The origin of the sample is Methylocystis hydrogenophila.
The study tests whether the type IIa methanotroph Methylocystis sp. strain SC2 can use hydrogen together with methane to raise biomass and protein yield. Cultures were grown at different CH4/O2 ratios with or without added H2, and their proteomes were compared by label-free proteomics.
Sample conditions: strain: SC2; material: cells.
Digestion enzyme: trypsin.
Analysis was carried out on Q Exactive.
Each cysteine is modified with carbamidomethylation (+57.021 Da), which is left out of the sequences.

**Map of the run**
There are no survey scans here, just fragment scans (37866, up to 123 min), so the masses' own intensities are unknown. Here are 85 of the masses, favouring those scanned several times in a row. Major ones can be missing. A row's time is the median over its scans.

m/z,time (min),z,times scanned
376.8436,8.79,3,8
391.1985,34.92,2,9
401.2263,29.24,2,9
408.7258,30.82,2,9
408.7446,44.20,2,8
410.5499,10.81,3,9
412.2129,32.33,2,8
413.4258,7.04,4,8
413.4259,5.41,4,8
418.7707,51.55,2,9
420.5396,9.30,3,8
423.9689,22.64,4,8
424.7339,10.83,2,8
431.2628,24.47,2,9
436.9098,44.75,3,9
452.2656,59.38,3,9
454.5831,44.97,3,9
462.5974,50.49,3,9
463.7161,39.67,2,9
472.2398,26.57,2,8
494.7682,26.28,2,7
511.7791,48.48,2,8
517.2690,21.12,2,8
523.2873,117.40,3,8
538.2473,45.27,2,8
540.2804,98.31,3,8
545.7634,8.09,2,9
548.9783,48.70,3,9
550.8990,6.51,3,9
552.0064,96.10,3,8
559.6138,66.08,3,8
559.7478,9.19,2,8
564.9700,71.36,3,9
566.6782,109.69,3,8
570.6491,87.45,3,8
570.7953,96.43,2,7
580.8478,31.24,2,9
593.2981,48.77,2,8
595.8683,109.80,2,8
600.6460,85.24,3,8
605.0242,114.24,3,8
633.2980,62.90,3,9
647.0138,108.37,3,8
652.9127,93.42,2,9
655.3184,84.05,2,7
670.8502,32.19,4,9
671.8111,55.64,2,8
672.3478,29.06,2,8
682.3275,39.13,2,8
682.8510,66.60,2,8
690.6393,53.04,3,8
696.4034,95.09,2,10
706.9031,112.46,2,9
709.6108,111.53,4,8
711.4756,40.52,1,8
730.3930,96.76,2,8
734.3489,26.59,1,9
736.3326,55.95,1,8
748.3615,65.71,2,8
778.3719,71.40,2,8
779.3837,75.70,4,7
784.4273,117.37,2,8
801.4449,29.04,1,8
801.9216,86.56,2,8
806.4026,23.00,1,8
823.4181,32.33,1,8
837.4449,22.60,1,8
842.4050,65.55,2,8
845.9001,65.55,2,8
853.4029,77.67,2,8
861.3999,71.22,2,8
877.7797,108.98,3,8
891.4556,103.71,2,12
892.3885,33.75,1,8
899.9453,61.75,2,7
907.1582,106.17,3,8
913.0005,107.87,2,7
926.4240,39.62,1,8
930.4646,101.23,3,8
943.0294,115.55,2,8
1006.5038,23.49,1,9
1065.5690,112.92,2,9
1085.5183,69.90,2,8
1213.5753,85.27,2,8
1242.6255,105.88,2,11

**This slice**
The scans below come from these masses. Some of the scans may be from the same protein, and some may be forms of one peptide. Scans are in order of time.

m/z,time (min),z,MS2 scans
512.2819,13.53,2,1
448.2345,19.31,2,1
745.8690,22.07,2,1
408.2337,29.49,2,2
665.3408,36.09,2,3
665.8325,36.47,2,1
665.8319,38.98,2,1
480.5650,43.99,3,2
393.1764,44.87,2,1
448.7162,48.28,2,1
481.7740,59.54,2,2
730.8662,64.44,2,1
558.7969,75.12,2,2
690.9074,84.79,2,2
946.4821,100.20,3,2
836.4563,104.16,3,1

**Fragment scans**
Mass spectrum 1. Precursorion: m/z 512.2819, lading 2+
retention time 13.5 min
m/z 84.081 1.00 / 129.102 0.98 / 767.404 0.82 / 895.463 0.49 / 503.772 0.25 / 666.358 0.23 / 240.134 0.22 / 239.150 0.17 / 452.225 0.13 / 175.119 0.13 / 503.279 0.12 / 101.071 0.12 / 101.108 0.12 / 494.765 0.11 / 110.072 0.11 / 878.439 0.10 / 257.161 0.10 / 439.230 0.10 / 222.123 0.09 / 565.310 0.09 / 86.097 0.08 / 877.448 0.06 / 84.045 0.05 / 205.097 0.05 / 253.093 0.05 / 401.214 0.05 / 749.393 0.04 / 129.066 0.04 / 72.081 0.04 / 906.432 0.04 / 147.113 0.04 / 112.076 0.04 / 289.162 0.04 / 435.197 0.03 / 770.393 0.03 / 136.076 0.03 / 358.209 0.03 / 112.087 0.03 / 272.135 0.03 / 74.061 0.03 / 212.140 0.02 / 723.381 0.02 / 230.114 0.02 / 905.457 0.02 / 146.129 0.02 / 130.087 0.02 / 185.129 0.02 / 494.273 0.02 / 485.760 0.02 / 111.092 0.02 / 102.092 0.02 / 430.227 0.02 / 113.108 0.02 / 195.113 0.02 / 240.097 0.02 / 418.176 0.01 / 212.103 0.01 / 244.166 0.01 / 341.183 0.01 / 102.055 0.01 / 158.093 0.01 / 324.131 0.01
Assignment: KQTTIYNR (confidence 0.60) / KQTTLYNR (confidence 0.35)
Assignments (top candidate):
mz,ion
175.119,y1
289.162,y2
452.225,y3
565.310,y4
666.358,y5
767.404,y6
895.463,y7
257.161,b2
358.209,b3
158.093,y1-NH3
272.135,y2-NH3
435.197,y3-NH3
749.393,y6-H2O
877.448,y7-H2O
878.439,y7-NH3
439.230,y7-H2O++
239.150,b2-H2O
240.134,b2-NH3
341.183,b3-NH3
101.108,a1
503.279,parent-H2O++
503.772,parent-NH3++
212.103,int(QT-H2O)
230.114,int(QT)
74.061,T immonium
84.045,Q-NH3 immonium
84.081,K-NH3 immonium
86.097,L/I immonium
101.071,Q immonium
112.087,R-NH3 immonium
136.076,Y immonium

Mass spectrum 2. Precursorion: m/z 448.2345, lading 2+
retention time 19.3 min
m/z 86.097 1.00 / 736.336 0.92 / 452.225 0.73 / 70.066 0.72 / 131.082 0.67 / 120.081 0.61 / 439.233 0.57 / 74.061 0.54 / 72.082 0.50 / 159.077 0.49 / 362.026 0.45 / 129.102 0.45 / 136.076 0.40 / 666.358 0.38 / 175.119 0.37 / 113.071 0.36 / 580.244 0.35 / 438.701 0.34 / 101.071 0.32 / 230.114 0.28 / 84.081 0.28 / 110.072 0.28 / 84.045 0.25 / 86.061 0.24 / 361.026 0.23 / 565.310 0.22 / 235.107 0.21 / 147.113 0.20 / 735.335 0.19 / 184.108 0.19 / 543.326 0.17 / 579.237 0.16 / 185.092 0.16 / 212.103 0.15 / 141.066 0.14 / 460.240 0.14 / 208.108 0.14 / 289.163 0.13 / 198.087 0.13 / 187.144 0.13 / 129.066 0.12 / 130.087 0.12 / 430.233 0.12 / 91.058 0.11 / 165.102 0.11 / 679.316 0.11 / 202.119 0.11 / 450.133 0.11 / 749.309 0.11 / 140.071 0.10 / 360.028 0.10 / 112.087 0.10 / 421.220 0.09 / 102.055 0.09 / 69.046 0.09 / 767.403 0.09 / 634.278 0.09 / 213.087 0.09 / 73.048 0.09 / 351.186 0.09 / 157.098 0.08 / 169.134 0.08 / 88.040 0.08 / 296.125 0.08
Assignment: QTTIYNR (confidence 0.60) / QTTLYNR (confidence 0.35)
Assignments (top candidate):
mz,ion
175.119,y1
289.163,y2
452.225,y3
565.310,y4
666.358,y5
767.403,y6
230.114,b2
212.103,b2-H2O
213.087,b2-NH3
101.071,a1
202.119,a2
439.233,parent-H2O++
74.061,T immonium
84.045,Q-NH3 immonium
86.097,L/I immonium
112.087,R-NH3 immonium
136.076,Y immonium

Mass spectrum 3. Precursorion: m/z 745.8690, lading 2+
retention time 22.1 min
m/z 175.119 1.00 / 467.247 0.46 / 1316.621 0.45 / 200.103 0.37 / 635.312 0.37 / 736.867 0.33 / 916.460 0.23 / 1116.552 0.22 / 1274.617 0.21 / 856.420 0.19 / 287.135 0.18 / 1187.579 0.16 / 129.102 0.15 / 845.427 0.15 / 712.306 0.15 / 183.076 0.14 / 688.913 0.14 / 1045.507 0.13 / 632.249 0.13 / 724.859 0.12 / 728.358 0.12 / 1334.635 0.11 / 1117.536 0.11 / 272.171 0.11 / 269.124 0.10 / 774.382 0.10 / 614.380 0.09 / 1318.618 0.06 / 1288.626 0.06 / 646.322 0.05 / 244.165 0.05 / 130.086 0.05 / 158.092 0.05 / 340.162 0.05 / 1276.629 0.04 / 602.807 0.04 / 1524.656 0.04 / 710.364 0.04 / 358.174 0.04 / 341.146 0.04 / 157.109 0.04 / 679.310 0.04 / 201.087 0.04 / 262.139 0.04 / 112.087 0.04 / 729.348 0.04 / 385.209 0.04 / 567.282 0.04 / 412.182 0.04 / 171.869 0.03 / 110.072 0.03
Assignment: AQSAAEAARPYAER (confidence 0.99)
Assignments:
mz,ion
175.119,y1
635.312,y5
467.247,y8++
567.282,y10++
602.807,y11++
646.322,y12++
200.103,b2
287.135,b3
358.174,b4
856.420,b9
1116.552,b11
1187.579,b12
1316.621,b13
157.109,y1-H2O
158.092,y1-NH3
774.382,y6-NH3
845.427,y7-NH3
916.460,y8-NH3
1045.507,y9-NH3
1274.617,y12-NH3
183.076,b2-NH3
269.124,b3-H2O
340.162,b4-H2O
341.146,b4-NH3
412.182,b5-NH3
1288.626,a13
736.867,parent-H2O++
201.087,int(AE)
112.087,R-NH3 immonium

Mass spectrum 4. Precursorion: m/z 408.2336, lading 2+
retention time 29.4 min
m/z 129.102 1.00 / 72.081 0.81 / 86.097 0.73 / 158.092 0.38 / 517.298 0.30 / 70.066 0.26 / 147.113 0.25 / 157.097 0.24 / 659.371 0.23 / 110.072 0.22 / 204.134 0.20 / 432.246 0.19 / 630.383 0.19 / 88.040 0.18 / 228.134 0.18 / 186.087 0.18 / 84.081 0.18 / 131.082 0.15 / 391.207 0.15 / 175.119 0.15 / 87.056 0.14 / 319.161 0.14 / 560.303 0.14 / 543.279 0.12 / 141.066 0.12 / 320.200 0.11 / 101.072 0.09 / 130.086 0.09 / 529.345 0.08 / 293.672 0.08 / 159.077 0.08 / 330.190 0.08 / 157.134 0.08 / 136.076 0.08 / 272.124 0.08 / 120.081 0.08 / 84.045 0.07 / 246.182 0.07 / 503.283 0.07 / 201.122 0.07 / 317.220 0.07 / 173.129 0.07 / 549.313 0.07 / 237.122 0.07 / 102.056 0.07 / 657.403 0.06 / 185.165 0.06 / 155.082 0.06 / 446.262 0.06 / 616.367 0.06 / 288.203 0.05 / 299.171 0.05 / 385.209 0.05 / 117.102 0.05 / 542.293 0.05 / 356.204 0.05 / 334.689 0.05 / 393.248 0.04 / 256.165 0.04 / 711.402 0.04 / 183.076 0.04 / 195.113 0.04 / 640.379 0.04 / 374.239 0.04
Assignment: GVVQIDGK (confidence 0.95)
Assignments:
mz,ion
147.113,y1
204.134,y2
319.161,y3
432.246,y4
560.303,y5
659.371,y6
330.190,y6++
157.097,b2
256.165,b3
130.086,y1-NH3
542.293,y5-H2O
543.279,y5-NH3
129.102,a2
228.134,int(VQ)
72.081,V immonium
84.045,Q-NH3 immonium
84.081,K-NH3 immonium
86.097,L/I immonium
88.040,D immonium
101.072,Q immonium

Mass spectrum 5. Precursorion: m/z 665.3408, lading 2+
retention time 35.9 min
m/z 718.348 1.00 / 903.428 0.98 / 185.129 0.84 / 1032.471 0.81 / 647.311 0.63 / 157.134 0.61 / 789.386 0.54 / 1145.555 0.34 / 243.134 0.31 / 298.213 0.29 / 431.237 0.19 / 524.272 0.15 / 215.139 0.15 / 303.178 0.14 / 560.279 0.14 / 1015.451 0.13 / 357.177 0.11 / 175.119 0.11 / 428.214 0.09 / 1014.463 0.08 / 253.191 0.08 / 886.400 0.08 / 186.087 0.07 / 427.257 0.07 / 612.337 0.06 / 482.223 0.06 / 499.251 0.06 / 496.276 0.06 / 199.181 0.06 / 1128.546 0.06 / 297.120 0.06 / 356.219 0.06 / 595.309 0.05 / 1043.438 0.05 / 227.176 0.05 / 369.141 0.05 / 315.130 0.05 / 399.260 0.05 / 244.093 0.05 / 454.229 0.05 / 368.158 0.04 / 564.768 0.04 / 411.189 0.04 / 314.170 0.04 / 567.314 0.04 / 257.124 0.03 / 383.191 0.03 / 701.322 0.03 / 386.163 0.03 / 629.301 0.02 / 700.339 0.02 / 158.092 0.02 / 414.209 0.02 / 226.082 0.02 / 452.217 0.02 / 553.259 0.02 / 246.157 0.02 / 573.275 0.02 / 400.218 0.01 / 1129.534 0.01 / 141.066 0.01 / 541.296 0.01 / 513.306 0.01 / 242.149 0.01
Assignment: ALLENAASEQGAR (confidence 0.99)
Assignments:
mz,ion
175.119,y1
246.157,y2
303.178,y3
431.237,y4
560.279,y5
647.311,y6
718.348,y7
789.386,y8
903.428,y9
452.217,y9++
1032.471,y10
1145.555,y11
185.129,b2
298.213,b3
427.257,b4
541.296,b5
612.337,b6
158.092,y1-NH3
414.209,y4-NH3
629.301,y6-H2O
700.339,y7-H2O
701.322,y7-NH3
886.400,y9-NH3
1014.463,y10-H2O
1015.451,y10-NH3
564.768,y11-NH3++
524.272,b5-NH3
595.309,b6-NH3
157.134,a2
399.260,a4
513.306,a5
186.087,int(NA)
199.181,int(LL-CO)
215.139,int(LE-CO)
226.082,int(EN-H2O)
227.176,int(LL)
243.134,int(LE)
244.093,int(EN)
257.124,int(NAA)
297.120,int(ENA-H2O)
315.130,int(ENA)
356.219,int(LLE)
357.177,int(LEN)
428.214,int(LENA)

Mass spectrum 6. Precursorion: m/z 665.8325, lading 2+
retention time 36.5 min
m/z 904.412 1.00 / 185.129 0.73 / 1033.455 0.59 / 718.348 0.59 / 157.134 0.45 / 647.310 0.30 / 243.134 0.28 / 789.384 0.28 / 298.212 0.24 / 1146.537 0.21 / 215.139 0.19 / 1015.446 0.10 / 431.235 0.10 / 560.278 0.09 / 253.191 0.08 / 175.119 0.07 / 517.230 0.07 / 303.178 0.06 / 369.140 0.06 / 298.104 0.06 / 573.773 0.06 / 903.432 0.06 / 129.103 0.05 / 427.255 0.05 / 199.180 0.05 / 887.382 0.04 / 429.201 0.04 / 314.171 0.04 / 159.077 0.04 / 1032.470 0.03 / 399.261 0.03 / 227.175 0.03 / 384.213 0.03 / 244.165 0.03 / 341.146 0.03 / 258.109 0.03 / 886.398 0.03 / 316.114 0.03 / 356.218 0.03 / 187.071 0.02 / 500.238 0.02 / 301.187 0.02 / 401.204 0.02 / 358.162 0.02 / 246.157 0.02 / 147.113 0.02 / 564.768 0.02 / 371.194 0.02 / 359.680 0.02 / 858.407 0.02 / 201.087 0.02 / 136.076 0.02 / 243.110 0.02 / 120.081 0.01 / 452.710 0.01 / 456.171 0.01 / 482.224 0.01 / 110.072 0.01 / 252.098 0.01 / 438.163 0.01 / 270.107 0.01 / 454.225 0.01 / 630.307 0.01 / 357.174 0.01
Compared with scan 5, this peptide measures about 0.98 Da heavier. Recurring here: that scan's y1, y2, y3, y4, y5, y6, y7 and y8. Shifted by that mass, divided by the ion's charge: that scan's y9 to 904.412, y9++ to 452.710, y10 to 1033.455, y11 to 1146.537.
Assignment: ALLEN(deam)AASEQGAR (confidence 0.99)
Assignments:
mz,ion
175.119,y1
246.157,y2
303.178,y3
431.235,y4
560.278,y5
647.310,y6
718.348,y7
359.680,y7++
789.384,y8
904.412,y9
452.710,y9++
1033.455,y10
517.230,y10++
1146.537,y11
573.773,y11++
185.129,b2
298.212,b3
427.255,b4
886.398,y9-H2O
887.382,y9-NH3
1015.446,y10-H2O
564.768,y11-H2O++
157.134,a2
399.261,a4
159.077,int(AS)
187.071,int(N(deam)A)
199.180,int(LL-CO)
215.139,int(LE-CO)
227.175,int(LL)
243.134,int(LE)
258.109,int(EQ)
298.104,int(EN(deam)A-H2O)
316.114,int(EN(deam)A)
356.218,int(LLE)
358.162,int(LEN(deam))
429.201,int(LEN(deam)A)

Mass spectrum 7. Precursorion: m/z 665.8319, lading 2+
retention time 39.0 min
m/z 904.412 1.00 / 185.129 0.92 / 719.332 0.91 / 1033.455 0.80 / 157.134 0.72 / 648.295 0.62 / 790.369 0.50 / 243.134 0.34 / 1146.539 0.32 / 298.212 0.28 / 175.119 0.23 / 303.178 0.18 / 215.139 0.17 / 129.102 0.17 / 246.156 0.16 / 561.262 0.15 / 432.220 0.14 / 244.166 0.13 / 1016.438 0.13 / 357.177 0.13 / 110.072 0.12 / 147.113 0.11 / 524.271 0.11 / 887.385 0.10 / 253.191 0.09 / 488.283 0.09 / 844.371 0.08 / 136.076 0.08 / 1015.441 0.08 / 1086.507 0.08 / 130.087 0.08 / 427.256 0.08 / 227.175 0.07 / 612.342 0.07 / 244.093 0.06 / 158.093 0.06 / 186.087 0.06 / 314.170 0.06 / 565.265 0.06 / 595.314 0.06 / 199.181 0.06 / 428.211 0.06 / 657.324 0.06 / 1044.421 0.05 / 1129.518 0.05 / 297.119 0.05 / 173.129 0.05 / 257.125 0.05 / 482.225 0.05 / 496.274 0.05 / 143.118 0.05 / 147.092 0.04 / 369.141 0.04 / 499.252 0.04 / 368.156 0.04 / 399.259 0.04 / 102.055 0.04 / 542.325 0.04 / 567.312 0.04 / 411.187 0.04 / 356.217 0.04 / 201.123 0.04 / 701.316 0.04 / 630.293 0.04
Same precursor as scan 6, but 3 min later. A modification may sit on another residue here, which would move the fragments between the two sites. Shared peaks include that scan's b3, b4, y1, y2, y3, y9, y10 and y11.
Assignment: ALLENAASEQ(deam)GAR (confidence 0.99)
Assignments:
mz,ion
175.119,y1
246.156,y2
303.178,y3
432.220,y4
561.262,y5
648.295,y6
719.332,y7
790.369,y8
904.412,y9
1033.455,y10
1146.539,y11
185.129,b2
298.212,b3
427.256,b4
612.342,b6
158.093,y1-NH3
701.316,y7-H2O
887.385,y9-NH3
1015.441,y10-H2O
1016.438,y10-NH3
1129.518,y11-NH3
565.265,y11-NH3++
524.271,b5-NH3
595.314,b6-NH3
157.134,a2
399.259,a4
657.324,parent-NH3++
186.087,int(NA)
199.181,int(LL-CO)
215.139,int(LE-CO)
227.175,int(LL)
243.134,int(LE)
244.093,int(EN)
257.125,int(NAA)
356.217,int(LLE)
357.177,int(LEN)
428.211,int(LENA)
102.055,E immonium

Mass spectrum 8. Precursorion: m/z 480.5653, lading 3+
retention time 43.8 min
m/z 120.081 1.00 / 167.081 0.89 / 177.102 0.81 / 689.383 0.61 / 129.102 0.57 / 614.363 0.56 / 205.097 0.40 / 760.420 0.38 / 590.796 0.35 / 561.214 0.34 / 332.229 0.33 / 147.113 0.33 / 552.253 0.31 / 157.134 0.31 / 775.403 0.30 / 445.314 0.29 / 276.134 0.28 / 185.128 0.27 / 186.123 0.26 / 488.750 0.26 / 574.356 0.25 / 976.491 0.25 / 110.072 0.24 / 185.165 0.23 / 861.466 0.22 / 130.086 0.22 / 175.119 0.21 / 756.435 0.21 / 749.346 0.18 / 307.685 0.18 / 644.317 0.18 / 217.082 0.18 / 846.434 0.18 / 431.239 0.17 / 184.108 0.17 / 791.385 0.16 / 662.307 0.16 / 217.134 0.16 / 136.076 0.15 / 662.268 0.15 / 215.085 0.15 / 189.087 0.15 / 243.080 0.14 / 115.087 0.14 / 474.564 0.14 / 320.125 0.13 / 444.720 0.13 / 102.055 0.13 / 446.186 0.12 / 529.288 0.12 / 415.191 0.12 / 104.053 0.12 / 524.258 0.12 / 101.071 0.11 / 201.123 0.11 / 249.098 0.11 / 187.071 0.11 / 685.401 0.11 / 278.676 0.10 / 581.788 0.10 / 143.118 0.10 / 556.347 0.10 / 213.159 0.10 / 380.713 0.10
Assignment: QMGFDTADEIGKK (confidence 0.99)
Assignments:
mz,ion
147.113,y1
332.229,y3
445.314,y4
574.356,y5
689.383,y6
760.420,y7
380.713,y7++
861.466,y8
431.239,y8++
976.491,y9
488.750,y9++
590.796,y11++
129.102,y1-H2O
130.086,y1-NH3
556.347,y5-H2O
278.676,y5-H2O++
581.788,y11-H2O++
243.080,b2-NH3
446.186,b4-H2O
561.214,b5-H2O
101.071,a1
474.564,parent-H2O+++
320.125,int(GFD)
102.055,E immonium
104.053,M immonium
120.081,F immonium
Apparently also in the isolation window: REEHPFDAWPR (3+), giving y1 175.119, b3 415.191, y4 529.288, b4 552.253, y5 644.317, y6 791.385

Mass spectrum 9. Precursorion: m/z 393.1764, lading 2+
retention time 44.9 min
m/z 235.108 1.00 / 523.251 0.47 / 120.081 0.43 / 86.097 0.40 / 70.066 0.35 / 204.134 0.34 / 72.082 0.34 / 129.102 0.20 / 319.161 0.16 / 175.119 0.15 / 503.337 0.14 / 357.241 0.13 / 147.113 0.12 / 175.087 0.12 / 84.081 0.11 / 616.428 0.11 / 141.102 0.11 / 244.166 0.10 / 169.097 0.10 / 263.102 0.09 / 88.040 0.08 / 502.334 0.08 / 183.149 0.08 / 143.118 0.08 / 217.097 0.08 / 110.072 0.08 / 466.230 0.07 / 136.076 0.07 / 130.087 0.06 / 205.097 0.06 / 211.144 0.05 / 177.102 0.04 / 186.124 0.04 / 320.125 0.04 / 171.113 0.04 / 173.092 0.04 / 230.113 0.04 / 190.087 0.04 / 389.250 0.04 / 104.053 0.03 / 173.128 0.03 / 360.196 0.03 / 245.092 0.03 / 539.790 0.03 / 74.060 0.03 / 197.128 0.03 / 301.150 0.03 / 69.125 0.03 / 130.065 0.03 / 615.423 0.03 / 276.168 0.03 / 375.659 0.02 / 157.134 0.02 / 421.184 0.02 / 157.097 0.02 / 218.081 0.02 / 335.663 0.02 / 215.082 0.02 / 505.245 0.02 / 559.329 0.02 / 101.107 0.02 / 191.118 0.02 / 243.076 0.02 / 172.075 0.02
Assignment: DFGFDGK (confidence 0.99)
Assignments:
mz,ion
147.113,y1
204.134,y2
319.161,y3
466.230,y4
523.251,y5
335.663,y6++
263.102,b2
320.125,b3
129.102,y1-H2O
130.087,y1-NH3
186.124,y2-H2O
301.150,y3-H2O
505.245,y5-H2O
245.092,b2-H2O
88.040,a1
235.108,a2
177.102,int(FG-CO)
205.097,int(FG)
84.081,K-NH3 immonium
101.107,K immonium
120.081,F immonium

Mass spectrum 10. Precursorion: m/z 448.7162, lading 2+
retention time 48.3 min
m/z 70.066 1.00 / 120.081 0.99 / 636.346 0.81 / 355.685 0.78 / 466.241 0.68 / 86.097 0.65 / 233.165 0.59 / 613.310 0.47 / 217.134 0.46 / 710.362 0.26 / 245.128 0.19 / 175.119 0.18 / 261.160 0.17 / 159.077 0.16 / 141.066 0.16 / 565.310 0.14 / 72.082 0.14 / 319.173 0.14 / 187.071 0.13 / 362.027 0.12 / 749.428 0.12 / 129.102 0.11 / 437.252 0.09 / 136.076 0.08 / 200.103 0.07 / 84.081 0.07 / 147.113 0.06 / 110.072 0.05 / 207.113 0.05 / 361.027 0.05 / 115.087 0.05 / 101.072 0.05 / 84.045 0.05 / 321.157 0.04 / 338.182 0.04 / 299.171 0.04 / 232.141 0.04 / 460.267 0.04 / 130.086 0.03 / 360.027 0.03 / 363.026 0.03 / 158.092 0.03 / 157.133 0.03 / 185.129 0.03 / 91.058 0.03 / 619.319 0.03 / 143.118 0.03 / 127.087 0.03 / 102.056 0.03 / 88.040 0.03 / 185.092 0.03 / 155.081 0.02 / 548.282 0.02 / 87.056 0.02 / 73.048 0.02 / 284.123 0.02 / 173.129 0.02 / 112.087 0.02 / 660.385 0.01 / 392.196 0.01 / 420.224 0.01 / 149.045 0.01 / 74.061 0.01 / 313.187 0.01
Assignment: ADPFFSGR (confidence 0.99)
Assignments:
mz,ion
175.119,y1
232.141,y2
319.173,y3
466.241,y4
613.310,y5
710.362,y6
355.685,y6++
187.071,b2
284.123,b3
158.092,y1-NH3
159.077,a2
217.134,int(PF-CO)
245.128,int(PF)
392.196,int(PFF)
70.066,P immonium
88.040,D immonium
112.087,R-NH3 immonium
120.081,F immonium

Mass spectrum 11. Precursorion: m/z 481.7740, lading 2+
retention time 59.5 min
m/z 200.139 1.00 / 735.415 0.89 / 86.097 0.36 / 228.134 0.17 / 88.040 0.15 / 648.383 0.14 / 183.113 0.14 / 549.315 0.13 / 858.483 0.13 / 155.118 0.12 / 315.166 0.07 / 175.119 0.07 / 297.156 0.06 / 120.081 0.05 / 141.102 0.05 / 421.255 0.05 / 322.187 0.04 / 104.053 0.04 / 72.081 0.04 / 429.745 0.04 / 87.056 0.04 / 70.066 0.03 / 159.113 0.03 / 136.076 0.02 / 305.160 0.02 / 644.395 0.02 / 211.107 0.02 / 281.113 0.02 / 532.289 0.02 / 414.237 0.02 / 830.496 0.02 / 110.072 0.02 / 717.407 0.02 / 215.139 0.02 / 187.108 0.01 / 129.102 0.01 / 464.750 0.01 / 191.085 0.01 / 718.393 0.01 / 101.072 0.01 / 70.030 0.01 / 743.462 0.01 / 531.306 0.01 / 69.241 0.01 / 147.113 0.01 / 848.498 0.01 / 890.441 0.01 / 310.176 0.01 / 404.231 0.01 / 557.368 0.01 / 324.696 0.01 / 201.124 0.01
Assignment: NISVQVFR (confidence 0.99)
Assignments:
mz,ion
175.119,y1
322.187,y2
421.255,y3
549.315,y4
648.383,y5
324.696,y5++
735.415,y6
848.498,y7
228.134,b2
315.166,b3
414.237,b4
305.160,y2-NH3
404.231,y3-NH3
531.306,y4-H2O
532.289,y4-NH3
717.407,y6-H2O
718.393,y6-NH3
830.496,y7-H2O
211.107,b2-NH3
297.156,b3-H2O
87.056,a1
200.139,a2
159.113,int(SV-CO)
183.113,int(IS-H2O)
187.108,int(SV)
201.124,int(IS)
72.081,V immonium
86.097,L/I immonium
101.072,Q immonium
120.081,F immonium

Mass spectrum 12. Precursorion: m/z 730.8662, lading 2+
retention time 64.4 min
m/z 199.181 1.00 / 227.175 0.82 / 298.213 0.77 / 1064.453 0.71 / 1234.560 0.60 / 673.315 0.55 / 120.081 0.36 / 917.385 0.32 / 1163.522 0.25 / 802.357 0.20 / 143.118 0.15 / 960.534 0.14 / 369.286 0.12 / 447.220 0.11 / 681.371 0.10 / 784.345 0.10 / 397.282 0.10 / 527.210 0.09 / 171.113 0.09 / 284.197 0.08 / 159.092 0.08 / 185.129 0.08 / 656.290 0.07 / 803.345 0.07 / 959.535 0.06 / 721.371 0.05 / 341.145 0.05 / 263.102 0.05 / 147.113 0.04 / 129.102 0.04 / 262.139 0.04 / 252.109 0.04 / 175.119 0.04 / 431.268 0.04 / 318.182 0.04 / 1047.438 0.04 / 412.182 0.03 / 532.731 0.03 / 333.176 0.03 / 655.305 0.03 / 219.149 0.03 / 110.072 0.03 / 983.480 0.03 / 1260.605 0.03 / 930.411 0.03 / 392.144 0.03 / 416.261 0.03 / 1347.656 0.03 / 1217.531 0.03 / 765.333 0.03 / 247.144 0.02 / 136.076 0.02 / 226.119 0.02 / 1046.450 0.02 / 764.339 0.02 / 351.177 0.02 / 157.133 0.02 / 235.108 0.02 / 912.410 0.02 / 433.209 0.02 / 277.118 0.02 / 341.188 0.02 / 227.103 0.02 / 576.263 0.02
Assignment: IIAVFDEPENADK (confidence 0.99)
Assignments:
mz,ion
147.113,y1
262.139,y2
333.176,y3
447.220,y4
576.263,y5
673.315,y6
802.357,y7
917.385,y8
1064.453,y9
532.731,y9++
1163.522,y10
1234.560,y11
227.175,b2
298.213,b3
397.282,b4
129.102,y1-H2O
655.305,y6-H2O
656.290,y6-NH3
784.345,y7-H2O
1046.450,y9-H2O
1217.531,y11-NH3
199.181,a2
369.286,a4
143.118,int(AV-CO)
157.133,int(IA-CO)
171.113,int(AV)
185.129,int(IA)
219.149,int(VF-CO)
227.103,int(EP)
235.108,int(FD-CO)
247.144,int(VF)
263.102,int(FD)
284.197,int(IAV)
318.182,int(AVF)
341.145,int(PEN)
392.144,int(FDE)
412.182,int(PENA)
431.268,int(IAVF)
433.209,int(AVFD)
527.210,int(PENAD)
120.081,F immonium

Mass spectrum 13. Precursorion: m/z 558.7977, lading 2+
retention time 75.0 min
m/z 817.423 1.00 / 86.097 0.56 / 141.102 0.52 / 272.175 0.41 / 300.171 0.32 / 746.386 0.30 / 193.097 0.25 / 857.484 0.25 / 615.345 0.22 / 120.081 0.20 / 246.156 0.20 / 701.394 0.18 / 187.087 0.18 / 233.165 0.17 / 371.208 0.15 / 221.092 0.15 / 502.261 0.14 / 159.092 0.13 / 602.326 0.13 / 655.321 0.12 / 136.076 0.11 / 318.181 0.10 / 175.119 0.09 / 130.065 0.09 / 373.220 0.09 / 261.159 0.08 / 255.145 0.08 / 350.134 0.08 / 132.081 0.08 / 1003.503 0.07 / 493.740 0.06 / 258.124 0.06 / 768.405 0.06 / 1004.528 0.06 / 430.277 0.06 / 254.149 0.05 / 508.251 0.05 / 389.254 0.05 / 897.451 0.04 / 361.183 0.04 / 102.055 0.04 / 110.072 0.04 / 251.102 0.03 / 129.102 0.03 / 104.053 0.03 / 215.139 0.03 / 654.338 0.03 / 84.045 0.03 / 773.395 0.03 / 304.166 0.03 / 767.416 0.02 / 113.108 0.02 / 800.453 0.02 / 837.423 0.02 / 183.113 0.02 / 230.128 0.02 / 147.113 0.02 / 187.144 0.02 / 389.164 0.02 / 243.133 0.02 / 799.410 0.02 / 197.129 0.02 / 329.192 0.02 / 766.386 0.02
Assignment: LWAMIETPR (confidence 0.99)
Assignments:
mz,ion
175.119,y1
272.175,y2
373.220,y3
502.261,y4
615.345,y5
746.386,y6
817.423,y7
1003.503,y8
300.171,b2
371.208,b3
255.145,y2-NH3
799.410,y7-H2O
493.740,y8-NH3++
215.139,int(IE-CO)
230.128,int(WA-CO)
243.133,int(IE)
258.124,int(WA)
389.164,int(WAM)
84.045,E-H2O immonium
86.097,L/I immonium
102.055,E immonium
104.053,M immonium
159.092,W immonium

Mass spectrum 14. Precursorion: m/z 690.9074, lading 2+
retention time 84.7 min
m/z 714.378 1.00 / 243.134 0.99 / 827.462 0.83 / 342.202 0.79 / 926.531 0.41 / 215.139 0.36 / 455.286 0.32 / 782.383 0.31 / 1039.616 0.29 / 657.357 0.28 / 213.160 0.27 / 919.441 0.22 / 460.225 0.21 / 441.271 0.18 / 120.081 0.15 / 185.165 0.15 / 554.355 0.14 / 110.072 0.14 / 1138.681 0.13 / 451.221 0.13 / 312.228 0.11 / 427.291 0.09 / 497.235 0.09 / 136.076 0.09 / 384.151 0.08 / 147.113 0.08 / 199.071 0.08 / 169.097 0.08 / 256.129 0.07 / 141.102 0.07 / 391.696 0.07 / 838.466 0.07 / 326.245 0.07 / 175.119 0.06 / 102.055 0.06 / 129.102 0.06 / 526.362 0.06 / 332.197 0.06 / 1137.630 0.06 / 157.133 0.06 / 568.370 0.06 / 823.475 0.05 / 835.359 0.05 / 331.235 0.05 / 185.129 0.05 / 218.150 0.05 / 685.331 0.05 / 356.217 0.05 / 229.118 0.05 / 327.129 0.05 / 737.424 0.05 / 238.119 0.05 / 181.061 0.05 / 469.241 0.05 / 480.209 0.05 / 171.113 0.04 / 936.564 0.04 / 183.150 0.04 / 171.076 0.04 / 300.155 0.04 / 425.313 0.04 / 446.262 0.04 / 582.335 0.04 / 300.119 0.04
Assignment: LEVLVLGPNDIAK (confidence 0.99)
Assignments:
mz,ion
147.113,y1
218.150,y2
331.235,y3
446.262,y4
657.357,y6
714.378,y7
827.462,y8
926.531,y9
1039.616,y10
1138.681,y11
243.134,b2
342.202,b3
455.286,b4
554.355,b5
129.102,y1-H2O
215.139,a2
427.291,a4
526.362,a5
157.133,int(IA-CO)
171.113,int(LG)
185.129,int(IA)
185.165,int(VL-CO)
213.160,int(VL)
229.118,int(EV)
300.155,int(DIA)
312.228,int(VLV)
326.245,int(LVL)
327.129,int(PND)
384.151,int(GPND)
425.313,int(VLVL)
441.271,int(EVLV)
102.055,E immonium

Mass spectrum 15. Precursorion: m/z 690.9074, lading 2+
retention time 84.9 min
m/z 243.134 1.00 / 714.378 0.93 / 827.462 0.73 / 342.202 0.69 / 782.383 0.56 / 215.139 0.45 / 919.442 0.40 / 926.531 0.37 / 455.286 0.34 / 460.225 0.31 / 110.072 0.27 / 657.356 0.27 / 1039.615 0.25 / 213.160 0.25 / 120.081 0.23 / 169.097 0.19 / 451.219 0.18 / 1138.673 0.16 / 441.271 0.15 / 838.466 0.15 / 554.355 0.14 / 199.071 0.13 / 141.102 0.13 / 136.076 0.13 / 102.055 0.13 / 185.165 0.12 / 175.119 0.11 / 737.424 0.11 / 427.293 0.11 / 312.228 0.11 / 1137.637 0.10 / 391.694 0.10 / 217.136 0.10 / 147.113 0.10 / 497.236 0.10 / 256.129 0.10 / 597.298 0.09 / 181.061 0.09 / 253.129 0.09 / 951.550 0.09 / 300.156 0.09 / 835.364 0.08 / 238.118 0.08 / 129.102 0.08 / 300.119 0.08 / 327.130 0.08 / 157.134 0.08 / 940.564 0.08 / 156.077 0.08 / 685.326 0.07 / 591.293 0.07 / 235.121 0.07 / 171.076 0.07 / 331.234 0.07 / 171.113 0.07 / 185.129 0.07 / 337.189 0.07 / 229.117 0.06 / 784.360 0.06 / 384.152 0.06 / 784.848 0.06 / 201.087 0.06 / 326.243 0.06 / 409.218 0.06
The same precursor as scan 14 and at about the same time. Recurring here: scan 14's y1, y3, y6, y7, y8, y9, y10 and y11.
Assignment: LEVLVLGPNDIAK (confidence 0.99)
Assignments:
mz,ion
147.113,y1
331.234,y3
657.356,y6
714.378,y7
827.462,y8
926.531,y9
1039.615,y10
1138.673,y11
243.134,b2
342.202,b3
455.286,b4
554.355,b5
129.102,y1-H2O
215.139,a2
427.293,a4
157.134,int(IA-CO)
171.113,int(LG)
185.129,int(IA)
185.165,int(VL-CO)
213.160,int(VL)
229.117,int(EV)
300.156,int(DIA)
312.228,int(VLV)
326.243,int(LVL)
327.130,int(PND)
384.152,int(GPND)
441.271,int(EVLV)
102.055,E immonium

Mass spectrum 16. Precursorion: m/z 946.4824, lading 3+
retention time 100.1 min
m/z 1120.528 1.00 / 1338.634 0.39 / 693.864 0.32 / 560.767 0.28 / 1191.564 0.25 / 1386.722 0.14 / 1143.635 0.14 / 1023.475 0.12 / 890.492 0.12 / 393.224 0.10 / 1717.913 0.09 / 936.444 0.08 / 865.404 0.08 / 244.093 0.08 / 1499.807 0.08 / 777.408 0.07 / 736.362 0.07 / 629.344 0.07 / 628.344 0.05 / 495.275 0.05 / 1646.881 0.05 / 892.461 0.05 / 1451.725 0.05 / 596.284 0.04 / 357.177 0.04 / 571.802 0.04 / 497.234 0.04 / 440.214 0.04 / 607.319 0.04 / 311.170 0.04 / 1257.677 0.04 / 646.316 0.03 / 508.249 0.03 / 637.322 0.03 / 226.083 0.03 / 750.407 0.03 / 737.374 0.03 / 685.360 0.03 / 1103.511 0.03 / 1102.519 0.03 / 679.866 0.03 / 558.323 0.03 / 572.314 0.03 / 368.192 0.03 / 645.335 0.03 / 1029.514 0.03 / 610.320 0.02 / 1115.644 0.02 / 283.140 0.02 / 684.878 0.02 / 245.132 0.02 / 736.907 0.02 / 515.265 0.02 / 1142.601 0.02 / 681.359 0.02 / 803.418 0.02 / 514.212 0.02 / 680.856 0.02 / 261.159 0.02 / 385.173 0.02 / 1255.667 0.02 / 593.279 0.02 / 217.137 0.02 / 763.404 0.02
Assignment: MLIHPGQIGPVNEIFAPSAEEVDFAR (confidence 0.99)
Assignments:
mz,ion
393.224,y3
508.249,y4
607.319,y5
736.362,y6
865.404,y7
936.444,y8
1023.475,y9
1120.528,y10
560.767,y10++
1191.564,y11
596.284,y11++
1338.634,y12
1451.725,y13
245.132,b2
495.275,b4
777.408,b7
890.492,b8
1143.635,b11
1257.677,b12
629.344,b12++
1386.722,b13
693.864,b13++
1499.807,b14
750.407,b14++
1646.881,b15
1717.913,b16
1102.519,y10-H2O
1103.511,y10-NH3
217.137,a2
1115.644,a11
226.083,int(NE-H2O)
244.093,int(NE)
261.159,int(IF)
283.140,int(PGQ)
311.170,int(PVN)
357.177,int(NEI)
368.192,int(GPVN)
385.173,int(PSAE)
440.214,int(PVNE)
514.212,int(PSAEE)

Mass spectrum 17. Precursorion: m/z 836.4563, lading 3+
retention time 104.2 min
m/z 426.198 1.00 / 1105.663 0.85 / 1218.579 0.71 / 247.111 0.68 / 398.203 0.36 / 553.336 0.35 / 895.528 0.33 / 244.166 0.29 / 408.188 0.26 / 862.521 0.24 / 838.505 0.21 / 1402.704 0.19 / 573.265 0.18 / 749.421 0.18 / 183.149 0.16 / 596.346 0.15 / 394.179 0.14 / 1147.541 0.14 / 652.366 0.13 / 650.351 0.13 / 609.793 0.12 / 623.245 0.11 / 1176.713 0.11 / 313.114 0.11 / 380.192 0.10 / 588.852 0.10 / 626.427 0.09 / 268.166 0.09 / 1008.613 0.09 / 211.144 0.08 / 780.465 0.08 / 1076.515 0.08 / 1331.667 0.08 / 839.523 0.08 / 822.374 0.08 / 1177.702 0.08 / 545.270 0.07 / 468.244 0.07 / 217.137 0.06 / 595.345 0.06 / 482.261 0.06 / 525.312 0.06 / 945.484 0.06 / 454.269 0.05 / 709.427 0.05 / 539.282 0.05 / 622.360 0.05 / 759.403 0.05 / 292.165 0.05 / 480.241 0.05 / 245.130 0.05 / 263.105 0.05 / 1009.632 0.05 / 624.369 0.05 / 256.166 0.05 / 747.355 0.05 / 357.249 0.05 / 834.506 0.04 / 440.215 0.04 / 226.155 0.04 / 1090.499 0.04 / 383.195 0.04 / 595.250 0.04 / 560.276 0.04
Assignment: GSEWYKPDIAAIAPLGPDGIVIPK (confidence 0.99)
Assignments:
mz,ion
244.166,y2
357.249,y3
626.427,y6
838.505,y8
895.528,y9
1008.613,y10
1105.663,y11
553.336,y11++
1176.713,y12
588.852,y12++
623.245,b5
1076.515,b9
1147.541,b10
1218.579,b11
609.793,b11++
1331.667,b12
1402.704,b13
226.155,y2-H2O
595.250,a5
183.149,int(PL-CO)
211.144,int(PL)
256.166,int(IAA)
268.166,int(PLG)
292.165,int(YK)
383.195,int(LGPD)
454.269,int(KPDI)
468.244,int(PDIAA)
482.261,int(PDGIV)
595.345,int(PDGIVI)

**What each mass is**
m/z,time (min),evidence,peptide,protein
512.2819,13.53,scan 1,KQTTIYNR (I or L uncertain),atpG
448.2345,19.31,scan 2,QTTIYNR (I or L uncertain),atpG
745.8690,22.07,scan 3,AQSAAEAARPYAER,atpG
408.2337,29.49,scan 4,GVVQIDGK,CoA ester lyase (A0ABX6EJU0)
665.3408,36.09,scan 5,ALLENAASEQGAR,atpG
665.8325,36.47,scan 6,ALLEN(deam)AASEQGAR,atpG
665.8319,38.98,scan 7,ALLENAASEQ(deam)GAR,atpG
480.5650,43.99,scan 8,QMGFDTADEIGKK,atpG
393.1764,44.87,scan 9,DFGFDGK,CoA ester lyase (A0ABX6EJU0)
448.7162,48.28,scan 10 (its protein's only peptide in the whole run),ADPFFSGR,pssA (rests on one peptide)
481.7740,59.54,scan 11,NISVQVFR,atpG
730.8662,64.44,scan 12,IIAVFDEPENADK,CoA ester lyase (A0ABX6EJU0)
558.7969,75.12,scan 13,LWAMIETPR,CoA ester lyase (A0ABX6EJU0)
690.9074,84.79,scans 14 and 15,LEVLVLGPNDIAK,CoA ester lyase (A0ABX6EJU0)
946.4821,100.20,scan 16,MLIHPGQIGPVNEIFAPSAEEVDFAR,CoA ester lyase (A0ABX6EJU0)
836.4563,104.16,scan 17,GSEWYKPDIAAIAPLGPDGIVIPK,CoA ester lyase (A0ABX6EJU0)

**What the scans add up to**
- Scans 1, 2, 3, 5, 6, 7, 8 and 11: 6 peptides of ATP synthase gamma chain (atpG, A0ABX6EKH6, Methylocystis rosea). These scans cover residues 35-48, 146-158, 229-249 and 266-273 of its 293 residues.
- Scans 4, 9, 12, 13, 14, 15, 16 and 17: 7 peptides of CoA ester lyase (F7D13_09295, A0ABX6EJU0, Methylocystis rosea). These scans cover residues 73-96, 121-129, 148-160, 214-246 and 248-268 of its 289 residues.